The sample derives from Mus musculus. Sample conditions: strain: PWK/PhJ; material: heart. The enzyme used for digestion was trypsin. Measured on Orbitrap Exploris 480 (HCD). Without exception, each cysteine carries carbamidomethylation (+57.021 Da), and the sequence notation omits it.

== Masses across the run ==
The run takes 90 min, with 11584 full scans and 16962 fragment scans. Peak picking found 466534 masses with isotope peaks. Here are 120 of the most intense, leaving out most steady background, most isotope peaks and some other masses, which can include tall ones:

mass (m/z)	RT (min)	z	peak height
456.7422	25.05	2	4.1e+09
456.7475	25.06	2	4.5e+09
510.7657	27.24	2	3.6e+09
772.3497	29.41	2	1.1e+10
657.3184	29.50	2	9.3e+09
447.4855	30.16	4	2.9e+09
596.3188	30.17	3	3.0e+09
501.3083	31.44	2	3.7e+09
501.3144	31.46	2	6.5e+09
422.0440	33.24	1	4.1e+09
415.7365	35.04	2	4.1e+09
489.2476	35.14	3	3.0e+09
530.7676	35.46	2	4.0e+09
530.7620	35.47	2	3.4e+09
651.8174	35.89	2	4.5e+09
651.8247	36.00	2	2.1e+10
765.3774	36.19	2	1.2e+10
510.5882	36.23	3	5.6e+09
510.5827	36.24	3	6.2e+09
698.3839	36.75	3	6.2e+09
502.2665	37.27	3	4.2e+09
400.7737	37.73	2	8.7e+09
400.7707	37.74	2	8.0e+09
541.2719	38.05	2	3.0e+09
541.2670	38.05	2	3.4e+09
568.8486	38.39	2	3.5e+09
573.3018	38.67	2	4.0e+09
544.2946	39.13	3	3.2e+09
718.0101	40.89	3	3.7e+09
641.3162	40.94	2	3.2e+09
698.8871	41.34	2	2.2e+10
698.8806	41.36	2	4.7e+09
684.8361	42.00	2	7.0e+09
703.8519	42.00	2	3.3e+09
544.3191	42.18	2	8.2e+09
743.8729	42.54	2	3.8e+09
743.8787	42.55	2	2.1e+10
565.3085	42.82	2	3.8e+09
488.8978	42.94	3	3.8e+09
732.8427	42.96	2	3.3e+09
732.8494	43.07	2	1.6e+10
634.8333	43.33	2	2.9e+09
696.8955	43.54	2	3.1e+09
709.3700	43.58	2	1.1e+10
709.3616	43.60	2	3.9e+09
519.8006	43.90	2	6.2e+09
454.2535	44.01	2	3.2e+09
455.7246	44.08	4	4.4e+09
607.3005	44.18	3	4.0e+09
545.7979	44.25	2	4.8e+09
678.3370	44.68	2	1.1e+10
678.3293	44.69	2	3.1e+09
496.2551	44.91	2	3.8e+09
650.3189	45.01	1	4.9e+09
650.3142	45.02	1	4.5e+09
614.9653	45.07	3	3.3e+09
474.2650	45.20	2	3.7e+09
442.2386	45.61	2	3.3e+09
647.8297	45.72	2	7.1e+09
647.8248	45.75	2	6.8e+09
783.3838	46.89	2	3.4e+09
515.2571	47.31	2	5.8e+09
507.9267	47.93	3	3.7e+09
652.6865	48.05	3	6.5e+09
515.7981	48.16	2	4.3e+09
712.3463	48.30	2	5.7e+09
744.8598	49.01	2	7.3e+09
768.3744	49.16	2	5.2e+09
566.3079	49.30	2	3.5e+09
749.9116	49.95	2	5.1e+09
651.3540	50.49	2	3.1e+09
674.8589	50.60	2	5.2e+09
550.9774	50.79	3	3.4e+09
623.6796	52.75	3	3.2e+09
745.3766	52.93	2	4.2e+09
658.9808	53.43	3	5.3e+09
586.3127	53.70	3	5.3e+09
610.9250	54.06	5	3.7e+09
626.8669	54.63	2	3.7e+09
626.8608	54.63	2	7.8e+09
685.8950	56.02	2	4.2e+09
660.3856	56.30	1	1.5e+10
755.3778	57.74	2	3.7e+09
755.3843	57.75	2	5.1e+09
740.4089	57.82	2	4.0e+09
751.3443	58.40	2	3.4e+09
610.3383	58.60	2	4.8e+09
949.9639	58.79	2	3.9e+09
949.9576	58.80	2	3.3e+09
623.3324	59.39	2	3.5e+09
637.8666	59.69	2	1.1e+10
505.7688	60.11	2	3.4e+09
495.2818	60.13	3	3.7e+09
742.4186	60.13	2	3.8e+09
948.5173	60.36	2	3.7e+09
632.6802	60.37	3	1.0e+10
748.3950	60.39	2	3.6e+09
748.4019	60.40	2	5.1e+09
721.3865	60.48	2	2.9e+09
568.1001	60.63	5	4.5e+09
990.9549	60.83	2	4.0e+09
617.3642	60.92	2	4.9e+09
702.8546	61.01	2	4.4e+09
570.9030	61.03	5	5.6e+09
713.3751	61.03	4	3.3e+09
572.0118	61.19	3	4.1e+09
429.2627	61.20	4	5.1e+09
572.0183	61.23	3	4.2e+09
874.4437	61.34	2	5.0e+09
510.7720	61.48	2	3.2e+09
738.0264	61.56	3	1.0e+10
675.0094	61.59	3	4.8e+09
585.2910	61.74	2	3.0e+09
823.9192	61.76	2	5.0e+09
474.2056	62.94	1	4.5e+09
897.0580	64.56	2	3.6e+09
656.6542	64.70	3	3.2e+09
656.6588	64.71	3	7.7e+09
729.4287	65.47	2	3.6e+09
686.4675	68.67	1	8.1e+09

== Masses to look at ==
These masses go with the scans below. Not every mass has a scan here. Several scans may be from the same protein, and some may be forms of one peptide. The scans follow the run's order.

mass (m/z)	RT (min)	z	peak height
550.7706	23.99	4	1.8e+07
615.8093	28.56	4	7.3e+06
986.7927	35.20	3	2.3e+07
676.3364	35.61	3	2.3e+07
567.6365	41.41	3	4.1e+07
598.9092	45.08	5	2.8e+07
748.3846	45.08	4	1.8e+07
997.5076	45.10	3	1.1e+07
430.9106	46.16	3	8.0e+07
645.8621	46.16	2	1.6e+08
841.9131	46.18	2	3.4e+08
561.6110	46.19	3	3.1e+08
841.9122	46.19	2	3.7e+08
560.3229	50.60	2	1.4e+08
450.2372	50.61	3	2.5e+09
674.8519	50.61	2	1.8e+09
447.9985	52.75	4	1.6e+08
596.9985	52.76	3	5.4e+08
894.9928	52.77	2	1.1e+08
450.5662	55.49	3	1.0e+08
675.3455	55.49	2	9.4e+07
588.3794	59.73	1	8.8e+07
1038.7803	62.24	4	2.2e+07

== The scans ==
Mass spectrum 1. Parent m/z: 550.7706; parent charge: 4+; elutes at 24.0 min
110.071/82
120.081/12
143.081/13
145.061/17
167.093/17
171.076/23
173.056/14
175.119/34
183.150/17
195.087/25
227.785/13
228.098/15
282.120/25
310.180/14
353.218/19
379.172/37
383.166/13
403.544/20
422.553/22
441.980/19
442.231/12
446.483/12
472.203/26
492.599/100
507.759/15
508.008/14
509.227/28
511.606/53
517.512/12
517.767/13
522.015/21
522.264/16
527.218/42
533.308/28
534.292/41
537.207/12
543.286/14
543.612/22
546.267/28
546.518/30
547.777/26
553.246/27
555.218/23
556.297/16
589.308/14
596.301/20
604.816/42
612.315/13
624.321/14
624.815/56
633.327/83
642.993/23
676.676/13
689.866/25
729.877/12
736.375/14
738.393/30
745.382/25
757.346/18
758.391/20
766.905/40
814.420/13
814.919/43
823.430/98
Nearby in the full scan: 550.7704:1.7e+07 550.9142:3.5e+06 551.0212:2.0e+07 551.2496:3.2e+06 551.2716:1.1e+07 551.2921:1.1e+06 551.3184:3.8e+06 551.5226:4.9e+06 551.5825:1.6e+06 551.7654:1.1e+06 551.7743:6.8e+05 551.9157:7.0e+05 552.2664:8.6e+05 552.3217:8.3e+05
Shortlist:
* DGTSGHP(+15.99)GPIGPP(+15.99)GPRGNRGER (0.55)
* DGTSGHP(+15.99)GPIGPPGP(+15.99)RGNRGER (0.15)
Protein: Collagen alpha-1(III) chain (Col3a1, P08121), if the peptide is right
Peak annotations, assuming the first:
* 175.119 = y1
* 604.816 = y11^2
* 403.544 = y11^3
* 633.327 = y12^2
* 422.553 = y12^3
* 689.866 = y13^2
* 738.393 = y14^2
* 492.599 = y14^3
* 766.905 = y15^2
* 511.606 = y15^3
* 823.430 = y16^2
* 642.993 = y19^3
* 676.676 = y20^3
* 507.759 = y20^4
* 522.015 = y21^4
* 173.056 = b2
* 555.218 = b6
* 547.777 = y10-NH3^2
* 596.301 = y11-NH3^2
* 624.321 = y12-H2O^2
* 624.815 = y12-NH3^2
* 729.877 = y14-NH3^2
* 758.391 = y15-NH3^2
* 814.420 = y16-H2O^2
* 814.919 = y16-NH3^2
* 537.207 = b6-H2O
* 145.061 = a2
* 527.218 = a6
* 546.267 = prec-H2O^4
* 546.518 = prec-NH3^4
* 143.081 = int(P(+15.99)G-CO)
* 167.093 = int(GH-CO)
* 171.076 = int(P(+15.99)G)
* 195.087 = int(GH)
* 282.120 = int(SGH)
* 383.166 = int(TSGH)
* 110.071 = imm(H)
* 508.008 = y20^4 isotope
* 522.264 = y21^4 isotope

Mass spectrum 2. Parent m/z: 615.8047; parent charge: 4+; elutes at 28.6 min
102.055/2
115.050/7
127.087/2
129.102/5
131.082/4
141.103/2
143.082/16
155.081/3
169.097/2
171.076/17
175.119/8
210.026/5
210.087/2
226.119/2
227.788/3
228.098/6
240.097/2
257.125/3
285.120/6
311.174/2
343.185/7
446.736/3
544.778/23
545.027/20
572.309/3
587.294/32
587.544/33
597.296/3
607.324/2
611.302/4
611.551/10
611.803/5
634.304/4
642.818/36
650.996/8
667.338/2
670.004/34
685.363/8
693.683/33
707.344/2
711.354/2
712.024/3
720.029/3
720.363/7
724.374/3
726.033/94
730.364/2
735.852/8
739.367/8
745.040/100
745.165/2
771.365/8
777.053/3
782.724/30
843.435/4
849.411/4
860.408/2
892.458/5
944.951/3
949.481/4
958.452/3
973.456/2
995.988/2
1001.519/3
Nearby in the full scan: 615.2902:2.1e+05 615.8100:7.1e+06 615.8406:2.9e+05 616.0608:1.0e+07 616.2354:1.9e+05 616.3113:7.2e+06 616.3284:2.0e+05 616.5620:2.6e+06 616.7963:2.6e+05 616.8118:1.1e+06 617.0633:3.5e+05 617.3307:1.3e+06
Shortlist:
* GGP(+15.99)GPAGPRGVAGEP(+15.99)GRDGTP(+15.99)GGP(+15.99)GIR (0.75)
Protein: Collagen alpha-1(III) chain (Col3a1, P08121), if the peptide is right
Peak annotations:
* 175.119 = y1
* 572.309 = y6
* 685.363 = y7
* 343.185 = y7^2
* 843.435 = y9
* 958.452 = y10
* 642.818 = y13^2
* 707.344 = y14^2
* 735.852 = y15^2
* 771.365 = y16^2
* 849.411 = y18^2
* 650.996 = y20^3
* 670.004 = y21^3
* 693.683 = y22^3
* 726.033 = y23^3
* 745.040 = y24^3
* 782.724 = y25^3
* 587.294 = y25^4
* 115.050 = b2
* 228.098 = b3
* 285.120 = b4
* 944.951 = b21^2
* 973.456 = b22^2
* 634.304 = y13-NH3^2
* 995.988 = y21-NH3^2
* 210.087 = b3-H2O
* 257.125 = a4
* 611.302 = prec-H2O^4
* 611.551 = prec-NH3^4
* 127.087 = int(GP-CO)
* 141.103 = int(PA-CO)
* 143.082 = int(GP(+15.99)-CO)
* 155.081 = int(GP)
* 169.097 = int(PA)
* 171.076 = int(GP(+15.99))
* 226.119 = int(GPA)
* 102.055 = imm(E)
* 587.544 = y25^4 isotope
* 611.803 = prec-NH3^4 isotope

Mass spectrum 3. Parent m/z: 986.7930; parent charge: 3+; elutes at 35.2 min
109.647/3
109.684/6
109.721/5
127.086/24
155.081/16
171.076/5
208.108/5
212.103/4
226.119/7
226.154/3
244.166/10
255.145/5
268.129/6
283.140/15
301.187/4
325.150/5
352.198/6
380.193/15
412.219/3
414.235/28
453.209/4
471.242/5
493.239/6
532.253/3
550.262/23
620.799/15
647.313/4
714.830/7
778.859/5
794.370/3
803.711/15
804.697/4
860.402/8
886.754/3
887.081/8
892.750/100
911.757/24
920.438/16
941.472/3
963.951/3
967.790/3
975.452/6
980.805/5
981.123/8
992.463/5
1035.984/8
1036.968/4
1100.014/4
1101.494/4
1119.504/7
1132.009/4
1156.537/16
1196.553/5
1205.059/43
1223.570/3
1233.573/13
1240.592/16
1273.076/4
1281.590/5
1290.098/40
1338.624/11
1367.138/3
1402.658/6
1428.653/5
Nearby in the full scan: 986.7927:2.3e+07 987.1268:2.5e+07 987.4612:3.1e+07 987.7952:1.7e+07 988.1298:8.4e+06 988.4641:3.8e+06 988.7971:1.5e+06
Shortlist:
* GPAGPP(+15.99)GPP(+15.99)GASGSP(+15.99)GLQGMP(+15.99)GERGGP(+15.99)GSP(+15.99)GPK (0.75)
Protein: Collagen alpha-1(III) chain (Col3a1, P08121), if the peptide is right
Peak annotations:
* 244.166 = y2
* 301.187 = y3
* 414.235 = y4
* 941.472 = y10
* 471.242 = y10^2
* 1240.592 = y13
* 620.799 = y13^2
* 1428.653 = y15
* 714.830 = y15^2
* 778.859 = y16^2
* 920.438 = y19^2
* 963.951 = y20^2
* 992.463 = y21^2
* 1035.984 = y22^2
* 1100.014 = y24^2
* 1156.537 = y25^2
* 1205.059 = y26^2
* 1233.573 = y27^2
* 1290.098 = y28^2
* 1338.624 = y29^2
* 1367.138 = y30^2
* 911.757 = y30^3
* 967.790 = y32^3
* 155.081 = b2
* 226.119 = b3
* 283.140 = b4
* 380.193 = b5
* 493.239 = b6
* 550.262 = b7
* 647.313 = b8
* 975.452 = b12
* 1119.504 = b14
* 1402.658 = b17
* 1273.076 = b29^2
* 226.154 = y2-H2O
* 1223.570 = y13-NH3
* 1196.553 = y26-NH3^2
* 1281.590 = y28-NH3^2
* 208.108 = b3-H2O
* 532.253 = b7-H2O
* 1101.494 = b14-H2O
* 127.086 = a2
* 255.145 = a4
* 352.198 = a5
* 981.123 = prec-NH3^3
* 171.076 = int(P(+15.99)G)
* 268.129 = int(GPP(+15.99))
* 325.150 = int(GPP(+15.99)G)
* 412.219 = int(P(+15.99)GLQ)

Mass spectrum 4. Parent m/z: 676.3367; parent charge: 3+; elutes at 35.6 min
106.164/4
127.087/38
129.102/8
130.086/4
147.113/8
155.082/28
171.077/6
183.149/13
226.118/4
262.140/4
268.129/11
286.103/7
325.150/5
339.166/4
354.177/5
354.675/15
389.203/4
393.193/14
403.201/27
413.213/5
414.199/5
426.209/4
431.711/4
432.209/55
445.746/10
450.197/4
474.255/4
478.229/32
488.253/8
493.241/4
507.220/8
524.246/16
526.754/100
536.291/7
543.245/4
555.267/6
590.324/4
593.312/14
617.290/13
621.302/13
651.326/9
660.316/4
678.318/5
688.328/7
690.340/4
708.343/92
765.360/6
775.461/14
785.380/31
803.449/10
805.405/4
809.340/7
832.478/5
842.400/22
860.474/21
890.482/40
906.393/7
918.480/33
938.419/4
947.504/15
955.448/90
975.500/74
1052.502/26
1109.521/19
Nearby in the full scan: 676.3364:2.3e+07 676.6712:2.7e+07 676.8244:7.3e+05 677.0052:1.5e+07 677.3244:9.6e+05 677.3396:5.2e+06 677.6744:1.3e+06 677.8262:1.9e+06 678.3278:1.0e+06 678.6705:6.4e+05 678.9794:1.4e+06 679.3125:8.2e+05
Shortlist:
* DGPRGPAGPIGPP(+15.99)GPAGQP(+15.99)GDK (0.75)
Protein: Collagen alpha-1(III) chain (Col3a1, P08121), if the peptide is right
Peak annotations:
* 147.113 = y1
* 262.140 = y2
* 432.209 = y4
* 617.290 = y6
* 688.328 = y7
* 785.380 = y8
* 393.193 = y8^2
* 842.400 = y9
* 955.448 = y10
* 478.229 = y10^2
* 1052.502 = y11
* 526.754 = y11^2
* 1109.521 = y12
* 555.267 = y12^2
* 426.209 = b4
* 651.326 = b7
* 708.343 = b8
* 354.675 = b8^2
* 403.201 = b9^2
* 918.480 = b10
* 975.500 = b11
* 488.253 = b11^2
* 129.102 = y1-H2O
* 130.086 = y1-NH3
* 414.199 = y4-H2O
* 543.245 = y5-NH3
* 938.419 = y10-NH3
* 890.482 = a10
* 947.504 = a11
* 127.087 = int(GP-CO)
* 155.082 = int(GP)
* 171.077 = int(P(+15.99)G)
* 226.118 = int(GPA)
* 268.129 = int(GPP(+15.99))
* 286.103 = int(P(+15.99)GD)
* 325.150 = int(GPP(+15.99)G)
* 339.166 = int(P(+15.99)GPA)
* 354.177 = int(PAGQ)
* 493.241 = int(PP(+15.99)GPAG)
* 524.246 = int(P(+15.99)GPAGQ)
* 536.291 = int(PRGPAG)

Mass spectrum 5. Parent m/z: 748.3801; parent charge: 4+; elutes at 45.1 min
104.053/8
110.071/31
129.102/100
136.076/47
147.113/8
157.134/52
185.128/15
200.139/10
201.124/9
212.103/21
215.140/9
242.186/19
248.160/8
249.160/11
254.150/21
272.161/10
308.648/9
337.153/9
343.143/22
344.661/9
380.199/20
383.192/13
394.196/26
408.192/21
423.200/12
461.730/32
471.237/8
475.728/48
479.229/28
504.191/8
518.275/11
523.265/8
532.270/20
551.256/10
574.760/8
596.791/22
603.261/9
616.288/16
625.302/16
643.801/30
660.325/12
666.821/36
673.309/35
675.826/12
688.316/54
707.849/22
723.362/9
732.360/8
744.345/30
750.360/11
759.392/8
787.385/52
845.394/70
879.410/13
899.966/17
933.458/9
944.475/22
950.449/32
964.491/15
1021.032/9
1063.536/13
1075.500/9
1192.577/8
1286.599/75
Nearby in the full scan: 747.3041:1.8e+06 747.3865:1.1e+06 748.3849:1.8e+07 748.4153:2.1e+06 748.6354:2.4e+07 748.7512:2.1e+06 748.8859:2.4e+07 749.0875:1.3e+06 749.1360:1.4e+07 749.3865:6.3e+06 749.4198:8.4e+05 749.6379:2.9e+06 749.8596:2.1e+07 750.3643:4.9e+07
Shortlist:
* ALNDHHVYLEGTLLKPNMVTAGHACTK (0.99)
Protein: Fructose-bisphosphate aldolase B (Aldob, Q91Y97)
Peak annotations:
* 147.113 = y1
* 248.160 = y2
* 408.192 = y3
* 479.229 = y4
* 616.288 = y5
* 308.648 = y5^2
* 673.309 = y6
* 744.345 = y7
* 845.394 = y8
* 423.200 = y8^2
* 1075.500 = y10
* 1286.599 = y12
* 643.801 = y12^2
* 707.849 = y13^2
* 899.966 = y17^2
* 964.491 = y18^2
* 1021.032 = y19^2
* 185.128 = b2
* 551.256 = b5
* 688.316 = b6
* 344.661 = b6^2
* 787.385 = b7
* 394.196 = b7^2
* 950.449 = b8
* 475.728 = b8^2
* 1063.536 = b9
* 532.270 = b9^2
* 1192.577 = b10
* 596.791 = b10^2
* 625.302 = b11^2
* 675.826 = b12^2
* 732.360 = b13^2
* 129.102 = y1-H2O
* 523.265 = b9-H2O^2
* 666.821 = b12-H2O^2
* 723.362 = b13-H2O^2
* 157.134 = a2
* 660.325 = a6
* 759.392 = a7
* 201.124 = int(VT)
* 212.103 = int(PN)
* 215.140 = int(TL)
* 242.186 = int(LK)
* 254.150 = int(GTL-H2O)
* 272.161 = int(GTL)
* 343.143 = int(PNM)
* 471.237 = int(KPNM)
* 504.191 = int(NDHH)
* 104.053 = imm(M)
* 110.071 = imm(H)
* 136.076 = imm(Y)

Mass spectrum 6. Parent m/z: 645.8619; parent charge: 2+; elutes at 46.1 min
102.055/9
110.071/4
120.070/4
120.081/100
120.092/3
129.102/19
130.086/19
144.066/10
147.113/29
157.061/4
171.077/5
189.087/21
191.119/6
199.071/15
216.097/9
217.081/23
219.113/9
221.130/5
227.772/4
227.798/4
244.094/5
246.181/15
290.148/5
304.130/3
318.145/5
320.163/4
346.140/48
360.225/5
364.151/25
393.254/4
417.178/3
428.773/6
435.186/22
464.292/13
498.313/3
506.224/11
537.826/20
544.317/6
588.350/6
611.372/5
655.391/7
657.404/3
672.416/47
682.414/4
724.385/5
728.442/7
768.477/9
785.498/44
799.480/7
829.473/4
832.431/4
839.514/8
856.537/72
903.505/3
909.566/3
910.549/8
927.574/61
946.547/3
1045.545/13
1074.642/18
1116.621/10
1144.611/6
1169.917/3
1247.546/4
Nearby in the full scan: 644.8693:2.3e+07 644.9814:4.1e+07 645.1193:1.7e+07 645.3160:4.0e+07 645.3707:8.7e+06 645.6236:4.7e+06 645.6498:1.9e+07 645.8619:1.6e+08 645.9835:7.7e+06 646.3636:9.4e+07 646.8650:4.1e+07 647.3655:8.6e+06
Shortlist:
* DTFAALGRVNVK (0.99)
Protein: Myosin regulatory light chain 2, ventricular/cardiac muscle isoform (Myl2, P51667)
Peak annotations:
* 147.113 = y1
* 246.181 = y2
* 360.225 = y3
* 672.416 = y6
* 785.498 = y7
* 393.254 = y7^2
* 856.537 = y8
* 428.773 = y8^2
* 927.574 = y9
* 464.292 = y9^2
* 1074.642 = y10
* 537.826 = y10^2
* 588.350 = y11^2
* 217.081 = b2
* 364.151 = b3
* 435.186 = b4
* 506.224 = b5
* 832.431 = b8
* 1045.545 = b10
* 1144.611 = b11
* 129.102 = y1-H2O
* 130.086 = y1-NH3
* 655.391 = y6-NH3
* 768.477 = y7-NH3
* 839.514 = y8-NH3
* 910.549 = y9-NH3
* 199.071 = b2-H2O
* 346.140 = b3-H2O
* 417.178 = b4-H2O
* 189.087 = a2
* 1116.621 = a11
* 191.119 = int(FA-CO)
* 219.113 = int(FA)
* 290.148 = int(FAA)
* 320.163 = int(TFA)
* 120.081 = imm(F)

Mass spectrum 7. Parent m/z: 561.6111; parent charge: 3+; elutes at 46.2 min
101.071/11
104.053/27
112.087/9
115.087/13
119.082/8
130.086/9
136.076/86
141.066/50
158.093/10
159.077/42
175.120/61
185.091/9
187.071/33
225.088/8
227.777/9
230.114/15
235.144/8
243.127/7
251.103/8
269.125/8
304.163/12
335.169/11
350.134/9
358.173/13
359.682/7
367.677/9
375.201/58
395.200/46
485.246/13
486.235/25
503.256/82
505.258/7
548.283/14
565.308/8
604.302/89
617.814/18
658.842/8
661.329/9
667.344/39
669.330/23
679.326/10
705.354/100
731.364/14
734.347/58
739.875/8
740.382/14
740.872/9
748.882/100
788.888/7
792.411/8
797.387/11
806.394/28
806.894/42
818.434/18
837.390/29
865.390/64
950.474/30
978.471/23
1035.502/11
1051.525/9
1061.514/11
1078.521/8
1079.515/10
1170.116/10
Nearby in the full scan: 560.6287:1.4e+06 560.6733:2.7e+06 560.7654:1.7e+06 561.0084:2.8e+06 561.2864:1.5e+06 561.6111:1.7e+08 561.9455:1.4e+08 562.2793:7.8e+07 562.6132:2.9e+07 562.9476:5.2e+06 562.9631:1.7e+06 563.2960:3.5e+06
Shortlist:
* ADYVREMLTTQAER (0.99)
Protein: Myosin regulatory light chain 2, ventricular/cardiac muscle isoform (Myl2, P51667)
Peak annotations:
* 175.120 = y1
* 304.163 = y2
* 375.201 = y3
* 503.256 = y4
* 604.302 = y5
* 705.354 = y6
* 818.434 = y7
* 1078.521 = y9
* 617.814 = y10^2
* 667.344 = y11^2
* 748.882 = y12^2
* 806.394 = y13^2
* 187.071 = b2
* 350.134 = b3
* 734.347 = b6
* 367.677 = b6^2
* 865.390 = b7
* 978.471 = b8
* 1079.515 = b9
* 158.093 = y1-NH3
* 358.173 = y3-NH3
* 485.246 = y4-H2O
* 486.235 = y4-NH3
* 243.127 = y4-H2O^2
* 658.842 = y11-NH3^2
* 739.875 = y12-H2O^2
* 797.387 = y13-H2O^2
* 1061.514 = b9-H2O
* 159.077 = a2
* 837.390 = a7
* 950.474 = a8
* 1051.525 = a9
* 230.114 = int(TQ)
* 548.283 = int(YVRE)
* 101.071 = imm(Q)
* 104.053 = imm(M)
* 112.087 = imm(R-NH3)
* 136.076 = imm(Y)
* 806.894 = y13^2 isotope

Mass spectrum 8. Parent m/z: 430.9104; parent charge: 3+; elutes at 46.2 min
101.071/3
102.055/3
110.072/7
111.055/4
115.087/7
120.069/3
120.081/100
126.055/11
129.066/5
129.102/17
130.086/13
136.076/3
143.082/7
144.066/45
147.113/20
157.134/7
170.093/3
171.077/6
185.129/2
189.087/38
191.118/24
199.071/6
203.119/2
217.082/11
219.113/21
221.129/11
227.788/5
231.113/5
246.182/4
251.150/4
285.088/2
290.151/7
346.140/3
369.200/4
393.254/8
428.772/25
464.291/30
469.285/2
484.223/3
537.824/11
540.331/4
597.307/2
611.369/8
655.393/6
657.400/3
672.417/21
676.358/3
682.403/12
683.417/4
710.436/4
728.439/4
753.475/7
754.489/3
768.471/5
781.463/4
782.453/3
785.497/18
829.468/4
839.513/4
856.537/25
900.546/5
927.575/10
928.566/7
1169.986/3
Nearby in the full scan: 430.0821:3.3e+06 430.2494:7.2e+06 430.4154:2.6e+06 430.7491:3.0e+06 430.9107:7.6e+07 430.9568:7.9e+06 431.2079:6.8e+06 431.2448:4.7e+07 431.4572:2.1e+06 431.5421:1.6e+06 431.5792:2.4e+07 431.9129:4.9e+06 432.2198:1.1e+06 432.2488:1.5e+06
Same neutral mass as scan 6, in a different charge state and at about the same time. The peaks in common include scan 6's y6, y7, y7^2, y8, y8^2, y9, y9^2 and y10^2.
Shortlist:
* DTFAALGRVNVK (0.99)
Protein: Myosin regulatory light chain 2, ventricular/cardiac muscle isoform (Myl2, P51667)
Peak annotations:
* 147.113 = y1
* 246.182 = y2
* 672.417 = y6
* 785.497 = y7
* 393.254 = y7^2
* 856.537 = y8
* 428.772 = y8^2
* 927.575 = y9
* 464.291 = y9^2
* 537.824 = y10^2
* 217.082 = b2
* 129.102 = y1-H2O
* 130.086 = y1-NH3
* 655.393 = y6-NH3
* 768.471 = y7-NH3
* 839.513 = y8-NH3
* 199.071 = b2-H2O
* 346.140 = b3-H2O
* 189.087 = a2
* 115.087 = int(AA-CO)
* 143.082 = int(AA)
* 157.134 = int(AL-CO)
* 185.129 = int(AL)
* 191.118 = int(FA-CO)
* 219.113 = int(FA)
* 290.151 = int(FAA)
* 469.285 = int(RVNV)
* 120.081 = imm(F)

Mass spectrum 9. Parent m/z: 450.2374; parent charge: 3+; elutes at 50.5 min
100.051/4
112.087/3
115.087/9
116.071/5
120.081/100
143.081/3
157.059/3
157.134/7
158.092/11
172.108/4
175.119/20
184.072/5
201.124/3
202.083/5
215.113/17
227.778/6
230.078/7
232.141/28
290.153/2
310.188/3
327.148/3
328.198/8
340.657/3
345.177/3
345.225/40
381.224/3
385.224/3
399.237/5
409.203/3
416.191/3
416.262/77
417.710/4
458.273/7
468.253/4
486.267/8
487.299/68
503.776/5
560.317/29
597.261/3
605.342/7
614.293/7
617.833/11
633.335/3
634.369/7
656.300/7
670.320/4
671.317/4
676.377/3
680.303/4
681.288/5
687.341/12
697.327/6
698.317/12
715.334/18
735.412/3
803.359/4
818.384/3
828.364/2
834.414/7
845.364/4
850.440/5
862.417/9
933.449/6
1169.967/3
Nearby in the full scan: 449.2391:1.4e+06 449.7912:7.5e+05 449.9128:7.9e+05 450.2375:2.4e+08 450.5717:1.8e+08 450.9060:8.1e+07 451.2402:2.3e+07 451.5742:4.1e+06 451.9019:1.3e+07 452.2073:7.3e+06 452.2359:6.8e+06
Shortlist:
* NDLRDTFAALGR (0.99)
Protein: Myosin regulatory light chain 2, ventricular/cardiac muscle isoform (Myl2, P51667)
Peak annotations:
* 175.119 = y1
* 232.141 = y2
* 345.225 = y3
* 416.262 = y4
* 487.299 = y5
* 634.369 = y6
* 735.412 = y7
* 850.440 = y8
* 503.776 = y9^2
* 560.317 = y10^2
* 617.833 = y11^2
* 230.078 = b2
* 614.293 = b5
* 715.334 = b6
* 862.417 = b7
* 933.449 = b8
* 158.092 = y1-NH3
* 215.113 = y2-NH3
* 328.198 = y3-NH3
* 399.237 = y4-NH3
* 597.261 = b5-NH3
* 697.327 = b6-H2O
* 698.317 = b6-NH3
* 202.083 = a2
* 687.341 = a6
* 834.414 = a7
* 115.087 = int(AA-CO)
* 143.081 = int(AA)
* 290.153 = int(FAA)
* 486.267 = int(LRDT)
* 112.087 = imm(R-NH3)
* 120.081 = imm(F)

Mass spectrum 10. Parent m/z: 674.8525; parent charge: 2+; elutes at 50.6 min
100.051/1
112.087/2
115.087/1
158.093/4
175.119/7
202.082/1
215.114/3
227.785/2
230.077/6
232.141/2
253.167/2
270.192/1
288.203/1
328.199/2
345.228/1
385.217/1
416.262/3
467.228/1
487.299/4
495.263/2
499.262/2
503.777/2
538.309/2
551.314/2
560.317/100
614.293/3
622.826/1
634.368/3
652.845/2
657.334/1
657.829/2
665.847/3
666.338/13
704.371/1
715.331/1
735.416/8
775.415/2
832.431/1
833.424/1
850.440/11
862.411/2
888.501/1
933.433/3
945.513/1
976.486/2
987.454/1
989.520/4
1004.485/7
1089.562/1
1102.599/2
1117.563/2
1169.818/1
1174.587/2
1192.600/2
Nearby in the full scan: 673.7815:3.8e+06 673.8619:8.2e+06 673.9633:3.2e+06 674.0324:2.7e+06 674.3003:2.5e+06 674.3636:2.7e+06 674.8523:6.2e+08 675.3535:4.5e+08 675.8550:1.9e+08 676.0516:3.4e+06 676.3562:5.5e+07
Same neutral mass as scan 9, at another charge and at about the same time. The peaks in common include that scan's y3, y4, y5, y6, y7, y8, y9^2 and y10^2.
Shortlist:
* NDLRDTFAALGR (0.99)
Protein: Myosin regulatory light chain 2, ventricular/cardiac muscle isoform (Myl2, P51667)
Peak annotations:
* 175.119 = y1
* 232.141 = y2
* 345.228 = y3
* 416.262 = y4
* 487.299 = y5
* 634.368 = y6
* 735.416 = y7
* 850.440 = y8
* 503.777 = y9^2
* 560.317 = y10^2
* 230.077 = b2
* 499.262 = b4
* 614.293 = b5
* 715.331 = b6
* 862.411 = b7
* 933.433 = b8
* 467.228 = b8^2
* 1004.485 = b9
* 1117.563 = b10
* 1174.587 = b11
* 158.093 = y1-NH3
* 215.114 = y2-NH3
* 328.199 = y3-NH3
* 832.431 = y8-H2O
* 833.424 = y8-NH3
* 989.520 = y9-NH3
* 495.263 = y9-NH3^2
* 1102.599 = y10-NH3
* 551.314 = y10-H2O^2
* 987.454 = b9-NH3
* 202.082 = a2
* 976.486 = a9
* 665.847 = prec-H2O^2
* 666.338 = prec-NH3^2
* 270.192 = int(LR)
* 385.217 = int(DLR)
* 112.087 = imm(R-NH3)

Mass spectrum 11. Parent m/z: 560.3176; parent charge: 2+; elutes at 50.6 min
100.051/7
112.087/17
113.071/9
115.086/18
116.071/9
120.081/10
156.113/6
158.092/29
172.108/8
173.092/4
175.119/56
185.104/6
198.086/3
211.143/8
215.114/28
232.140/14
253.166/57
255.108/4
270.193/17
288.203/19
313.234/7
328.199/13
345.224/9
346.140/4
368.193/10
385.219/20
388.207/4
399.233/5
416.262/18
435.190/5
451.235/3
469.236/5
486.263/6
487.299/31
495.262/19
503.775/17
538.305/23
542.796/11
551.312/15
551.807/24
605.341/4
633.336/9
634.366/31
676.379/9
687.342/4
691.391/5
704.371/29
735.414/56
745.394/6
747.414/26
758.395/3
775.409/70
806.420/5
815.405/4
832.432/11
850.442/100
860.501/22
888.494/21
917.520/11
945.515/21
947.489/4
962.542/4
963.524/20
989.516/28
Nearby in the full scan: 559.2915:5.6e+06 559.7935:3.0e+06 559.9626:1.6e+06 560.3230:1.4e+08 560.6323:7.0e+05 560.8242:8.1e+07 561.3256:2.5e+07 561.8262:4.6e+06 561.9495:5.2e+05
Relative to scan 9, this peptide measures about 229.07 Da lighter. The two peak together, so the shorter may have broken off the longer in the ion source. Shared peaks include scan 9's y2, y3, y4, y5, y6, y7, y8 and y9^2. Shifted by that mass: that scan's b5 to 385.219 (b3 here), b6 to 486.263 (b4 here), b7 to 633.336 (b5 here), b8 to 704.371 (b6 here).
Shortlist:
* LRDTFAALGR (0.99)
Protein: Myosin regulatory light chain 2, ventricular/cardiac muscle isoform (Myl2, P51667) (or a close relative)
Peak annotations:
* 175.119 = y1
* 232.140 = y2
* 345.224 = y3
* 416.262 = y4
* 487.299 = y5
* 634.366 = y6
* 735.414 = y7
* 850.442 = y8
* 503.775 = y9^2
* 270.193 = b2
* 385.219 = b3
* 486.263 = b4
* 633.336 = b5
* 704.371 = b6
* 775.409 = b7
* 388.207 = b7^2
* 888.494 = b8
* 945.515 = b9
* 158.092 = y1-NH3
* 215.114 = y2-NH3
* 328.199 = y3-NH3
* 399.233 = y4-NH3
* 832.432 = y8-H2O
* 989.516 = y9-NH3
* 495.262 = y9-NH3^2
* 253.166 = b2-NH3
* 368.193 = b3-NH3
* 469.236 = b4-NH3
* 687.342 = b6-NH3
* 605.341 = a5
* 676.379 = a6
* 747.414 = a7
* 860.501 = a8
* 917.520 = a9
* 551.312 = prec-H2O^2
* 551.807 = prec-NH3^2
* 435.190 = int(DTFA)
* 112.087 = imm(R-NH3)
* 120.081 = imm(F)

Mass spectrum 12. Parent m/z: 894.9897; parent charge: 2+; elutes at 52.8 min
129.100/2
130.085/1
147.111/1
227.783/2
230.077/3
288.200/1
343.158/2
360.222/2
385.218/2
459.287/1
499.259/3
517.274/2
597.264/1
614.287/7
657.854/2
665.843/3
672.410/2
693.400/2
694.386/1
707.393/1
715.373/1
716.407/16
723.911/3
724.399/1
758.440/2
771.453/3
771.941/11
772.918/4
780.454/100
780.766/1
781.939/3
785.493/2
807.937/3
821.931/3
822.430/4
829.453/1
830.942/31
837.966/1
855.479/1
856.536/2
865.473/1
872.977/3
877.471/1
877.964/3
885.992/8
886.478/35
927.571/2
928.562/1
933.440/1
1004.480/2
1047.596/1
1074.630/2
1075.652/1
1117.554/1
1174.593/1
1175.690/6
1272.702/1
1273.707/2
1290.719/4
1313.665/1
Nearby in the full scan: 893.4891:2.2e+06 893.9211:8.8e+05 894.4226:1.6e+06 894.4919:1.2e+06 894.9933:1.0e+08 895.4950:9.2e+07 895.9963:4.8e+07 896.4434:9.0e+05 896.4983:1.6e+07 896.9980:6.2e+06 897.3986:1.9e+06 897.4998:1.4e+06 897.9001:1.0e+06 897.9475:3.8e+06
Compared with scan 10, this peptide measures about 440.27 Da heavier. Shared peaks include that scan's b2, b4, b5, b8, b9, b10 and b11. Moved by the same mass: that scan's y2 to 672.410 (y6 here), y3 to 785.493 (y7 here), y4 to 856.536 (y8 here), y5 to 927.571 (y9 here), y6 to 1074.630 (y10 here).
Shortlist:
* NDLRDTFAALGRVNVK (0.99)
Protein: Myosin regulatory light chain 2, ventricular/cardiac muscle isoform (Myl2, P51667)
Peak annotations:
* 147.111 = y1
* 360.222 = y3
* 459.287 = y4
* 672.410 = y6
* 785.493 = y7
* 856.536 = y8
* 927.571 = y9
* 1074.630 = y10
* 1175.690 = y11
* 1290.719 = y12
* 723.911 = y13^2
* 780.454 = y14^2
* 837.966 = y15^2
* 230.077 = b2
* 343.158 = b3
* 499.259 = b4
* 614.287 = b5
* 933.440 = b8
* 1004.480 = b9
* 1117.554 = b10
* 1174.593 = b11
* 665.843 = b12^2
* 715.373 = b13^2
* 821.931 = b15^2
* 129.100 = y1-H2O
* 130.085 = y1-NH3
* 1272.702 = y12-H2O
* 1273.707 = y12-NH3
* 771.453 = y14-H2O^2
* 771.941 = y14-NH3^2
* 829.453 = y15-NH3^2
* 597.264 = b5-NH3
* 1313.665 = b12-NH3
* 885.992 = prec-H2O^2
* 886.478 = prec-NH3^2
* 385.218 = int(DLR)
* 822.430 = b15^2 isotope

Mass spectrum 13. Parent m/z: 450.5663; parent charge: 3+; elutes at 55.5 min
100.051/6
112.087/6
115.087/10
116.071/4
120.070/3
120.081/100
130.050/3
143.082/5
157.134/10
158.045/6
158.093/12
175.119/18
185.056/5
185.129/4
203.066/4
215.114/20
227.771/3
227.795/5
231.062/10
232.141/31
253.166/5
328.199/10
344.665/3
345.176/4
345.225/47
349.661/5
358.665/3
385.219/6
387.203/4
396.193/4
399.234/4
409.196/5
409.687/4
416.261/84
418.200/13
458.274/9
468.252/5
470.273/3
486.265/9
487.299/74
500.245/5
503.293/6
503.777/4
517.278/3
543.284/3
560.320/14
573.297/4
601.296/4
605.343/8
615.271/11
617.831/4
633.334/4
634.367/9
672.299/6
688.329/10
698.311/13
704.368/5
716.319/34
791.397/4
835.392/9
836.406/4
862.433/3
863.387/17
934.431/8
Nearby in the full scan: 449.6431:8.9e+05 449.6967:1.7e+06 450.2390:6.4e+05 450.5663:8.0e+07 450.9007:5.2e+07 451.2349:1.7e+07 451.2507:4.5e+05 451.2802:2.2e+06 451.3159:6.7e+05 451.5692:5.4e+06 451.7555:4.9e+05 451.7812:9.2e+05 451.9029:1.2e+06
Compared with scan 10, the neutral mass is about 0.99 Da heavier. Shared peaks include that scan's y1, y2, y3, y4, y5, y6, y9^2 and y10^2. Shifted by that mass: that scan's b2 to 231.062, b4 to 500.245, b5 to 615.271, b6 to 716.319, b7 to 863.387.
Shortlist:
* N(+0.98)DLRDTFAALGR (0.99)
Protein: Myosin regulatory light chain 2, ventricular/cardiac muscle isoform (Myl2, P51667)
Peak annotations:
* 175.119 = y1
* 232.141 = y2
* 345.225 = y3
* 416.261 = y4
* 487.299 = y5
* 634.367 = y6
* 503.777 = y9^2
* 560.320 = y10^2
* 617.831 = y11^2
* 231.062 = b2
* 500.245 = b4
* 615.271 = b5
* 716.319 = b6
* 358.665 = b6^2
* 863.387 = b7
* 934.431 = b8
* 158.093 = y1-NH3
* 215.114 = y2-NH3
* 328.199 = y3-NH3
* 399.234 = y4-NH3
* 470.273 = y5-NH3
* 698.311 = b6-H2O
* 349.661 = b6-H2O^2
* 203.066 = a2
* 688.329 = a6
* 835.392 = a7
* 115.087 = int(AA-CO)
* 143.082 = int(AA)
* 157.134 = int(AL-CO)
* 185.129 = int(AL)
* 385.219 = int(DLR)
* 486.265 = int(LRDT)
* 112.087 = imm(R-NH3)
* 120.081 = imm(F)

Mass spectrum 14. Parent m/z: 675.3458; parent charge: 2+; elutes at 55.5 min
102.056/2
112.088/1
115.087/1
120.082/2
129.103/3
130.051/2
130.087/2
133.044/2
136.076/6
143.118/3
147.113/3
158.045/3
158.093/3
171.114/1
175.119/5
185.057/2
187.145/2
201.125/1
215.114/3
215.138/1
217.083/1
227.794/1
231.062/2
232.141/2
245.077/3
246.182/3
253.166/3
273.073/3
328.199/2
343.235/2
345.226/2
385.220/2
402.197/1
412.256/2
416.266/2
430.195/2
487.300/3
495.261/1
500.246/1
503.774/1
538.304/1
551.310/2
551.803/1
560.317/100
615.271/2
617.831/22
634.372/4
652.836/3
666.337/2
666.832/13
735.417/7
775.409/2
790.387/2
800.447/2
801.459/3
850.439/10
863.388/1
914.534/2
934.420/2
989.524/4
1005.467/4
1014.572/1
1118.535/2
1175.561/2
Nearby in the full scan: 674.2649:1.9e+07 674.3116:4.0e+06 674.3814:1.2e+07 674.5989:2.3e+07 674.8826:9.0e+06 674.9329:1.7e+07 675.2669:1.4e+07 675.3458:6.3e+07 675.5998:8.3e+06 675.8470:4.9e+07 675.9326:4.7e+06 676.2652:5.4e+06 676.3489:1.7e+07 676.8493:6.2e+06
Same neutral mass as scan 13, at another charge and at about the same time. The peaks in common include scan 13's y2, y3, y4, y5, y6, y9^2, y10^2 and y11^2.
Shortlist:
* N(+0.98)DLRDTFAALGR (0.99)
Protein: Myosin regulatory light chain 2, ventricular/cardiac muscle isoform (Myl2, P51667)
Peak annotations:
* 175.119 = y1
* 232.141 = y2
* 345.226 = y3
* 416.266 = y4
* 487.300 = y5
* 634.372 = y6
* 735.417 = y7
* 850.439 = y8
* 503.774 = y9^2
* 560.317 = y10^2
* 617.831 = y11^2
* 231.062 = b2
* 500.246 = b4
* 615.271 = b5
* 863.388 = b7
* 934.420 = b8
* 1005.467 = b9
* 1118.535 = b10
* 1175.561 = b11
* 158.093 = y1-NH3
* 215.114 = y2-NH3
* 328.199 = y3-NH3
* 989.524 = y9-NH3
* 495.261 = y9-NH3^2
* 551.310 = y10-H2O^2
* 551.803 = y10-NH3^2
* 666.337 = prec-H2O^2
* 666.832 = prec-NH3^2
* 143.118 = int(LG-CO)
* 171.114 = int(LG)
* 217.083 = int(DT)
* 385.220 = int(DLR)
* 112.088 = imm(R-NH3)
* 120.082 = imm(F)

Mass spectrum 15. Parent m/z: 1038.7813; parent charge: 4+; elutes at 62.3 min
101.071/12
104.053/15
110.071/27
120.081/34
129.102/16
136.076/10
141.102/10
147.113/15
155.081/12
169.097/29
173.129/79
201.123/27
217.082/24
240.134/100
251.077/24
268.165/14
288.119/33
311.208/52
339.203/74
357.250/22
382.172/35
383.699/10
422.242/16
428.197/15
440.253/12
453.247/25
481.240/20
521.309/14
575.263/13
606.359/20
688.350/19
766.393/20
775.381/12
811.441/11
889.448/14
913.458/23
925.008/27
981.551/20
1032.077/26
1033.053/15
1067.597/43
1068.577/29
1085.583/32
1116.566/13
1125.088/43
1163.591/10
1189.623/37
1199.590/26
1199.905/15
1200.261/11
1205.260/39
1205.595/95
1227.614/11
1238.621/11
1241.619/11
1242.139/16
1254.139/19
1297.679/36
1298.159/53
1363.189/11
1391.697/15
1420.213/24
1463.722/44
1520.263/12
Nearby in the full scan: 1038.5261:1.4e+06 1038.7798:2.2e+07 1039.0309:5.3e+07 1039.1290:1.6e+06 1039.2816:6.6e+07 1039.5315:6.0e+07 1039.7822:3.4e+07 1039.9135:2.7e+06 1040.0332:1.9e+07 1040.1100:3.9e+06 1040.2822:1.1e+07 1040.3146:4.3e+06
Shortlist:
* TVPAAVPGICFLSGGMSEEDATLNLNAINRCPLPRPWK (0.99)
Protein: Fructose-bisphosphate aldolase B (Aldob, Q91Y97)
Peak annotations:
* 147.113 = y1
* 811.441 = y13^2
* 925.008 = y15^2
* 981.551 = y16^2
* 1032.077 = y17^2
* 1067.597 = y18^2
* 1125.088 = y19^2
* 1189.623 = y20^2
* 1254.139 = y21^2
* 1297.679 = y22^2
* 1363.189 = y23^2
* 1391.697 = y24^2
* 1420.213 = y25^2
* 1463.722 = y26^2
* 1520.263 = y27^2
* 1205.260 = y32^3
* 201.123 = b2
* 440.253 = b5
* 1241.619 = b35^3
* 129.102 = y1-H2O
* 422.242 = b5-H2O
* 521.309 = b6-H2O
* 173.129 = a2
* 240.134 = int(PAA)
* 268.165 = int(VPA)
* 288.119 = int(DAT)
* 339.203 = int(VPAA)
* 428.197 = int(PGIC)
* 575.263 = int(PGICF)
* 688.350 = int(PGICFL)
* 104.053 = imm(M)
* 120.081 = imm(F)
* 1205.595 = y32^3 isotope

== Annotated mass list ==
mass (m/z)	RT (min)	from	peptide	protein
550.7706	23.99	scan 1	DGTSGHP(+15.99)GPIGPP(+15.99)GPRGNRGER (uncertain)	Col3a1, if the peptide is right
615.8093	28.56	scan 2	GGP(+15.99)GPAGPRGVAGEP(+15.99)GRDGTP(+15.99)GGP(+15.99)GIR (uncertain)	Col3a1, if the peptide is right
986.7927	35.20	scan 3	GPAGPP(+15.99)GPP(+15.99)GASGSP(+15.99)GLQGMP(+15.99)GERGGP(+15.99)GSP(+15.99)GPK (uncertain)	Col3a1, if the peptide is right
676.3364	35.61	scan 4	DGPRGPAGPIGPP(+15.99)GPAGQP(+15.99)GDK (uncertain)	Col3a1, if the peptide is right
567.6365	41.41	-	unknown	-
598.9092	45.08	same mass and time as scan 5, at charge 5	ALNDHHVYLEGTLLKPNMVTAGHACTK	Aldob
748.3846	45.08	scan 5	ALNDHHVYLEGTLLKPNMVTAGHACTK	Aldob
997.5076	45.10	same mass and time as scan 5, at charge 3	ALNDHHVYLEGTLLKPNMVTAGHACTK	Aldob
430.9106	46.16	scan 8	DTFAALGRVNVK	Myl2
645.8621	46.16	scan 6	DTFAALGRVNVK	Myl2
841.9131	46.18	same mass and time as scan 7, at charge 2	ADYVREMLTTQAER	Myl2
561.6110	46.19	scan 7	ADYVREMLTTQAER	Myl2
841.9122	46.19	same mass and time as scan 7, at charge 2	ADYVREMLTTQAER	Myl2
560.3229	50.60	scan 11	LRDTFAALGR	Myl2 (or a close relative)
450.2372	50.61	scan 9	NDLRDTFAALGR	Myl2
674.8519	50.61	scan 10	NDLRDTFAALGR	Myl2
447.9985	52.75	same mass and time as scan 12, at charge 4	NDLRDTFAALGRVNVK	Myl2
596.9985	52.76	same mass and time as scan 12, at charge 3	NDLRDTFAALGRVNVK	Myl2
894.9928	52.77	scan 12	NDLRDTFAALGRVNVK	Myl2
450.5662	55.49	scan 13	N(+0.98)DLRDTFAALGR	Myl2
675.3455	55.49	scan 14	N(+0.98)DLRDTFAALGR	Myl2
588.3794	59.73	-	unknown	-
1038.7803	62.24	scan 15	TVPAAVPGICFLSGGMSEEDATLNLNAINRCPLPRPWK	Aldob

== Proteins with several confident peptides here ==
- Scans 5 and 15: 2 peptides of Fructose-bisphosphate aldolase B (Aldob, Q91Y97). These scans cover residues 216-242 and 260-297 of its 364 residues.
- Scans 6, 7, 8, 9, 10, 11, 12, 13 and 14: 5 peptides of Myosin regulatory light chain 2, ventricular/cardiac muscle isoform (Myl2, P51667). These scans cover residues 47-62 and 116-129 of its 166 residues. 1 of the peptides could also come from a close relative.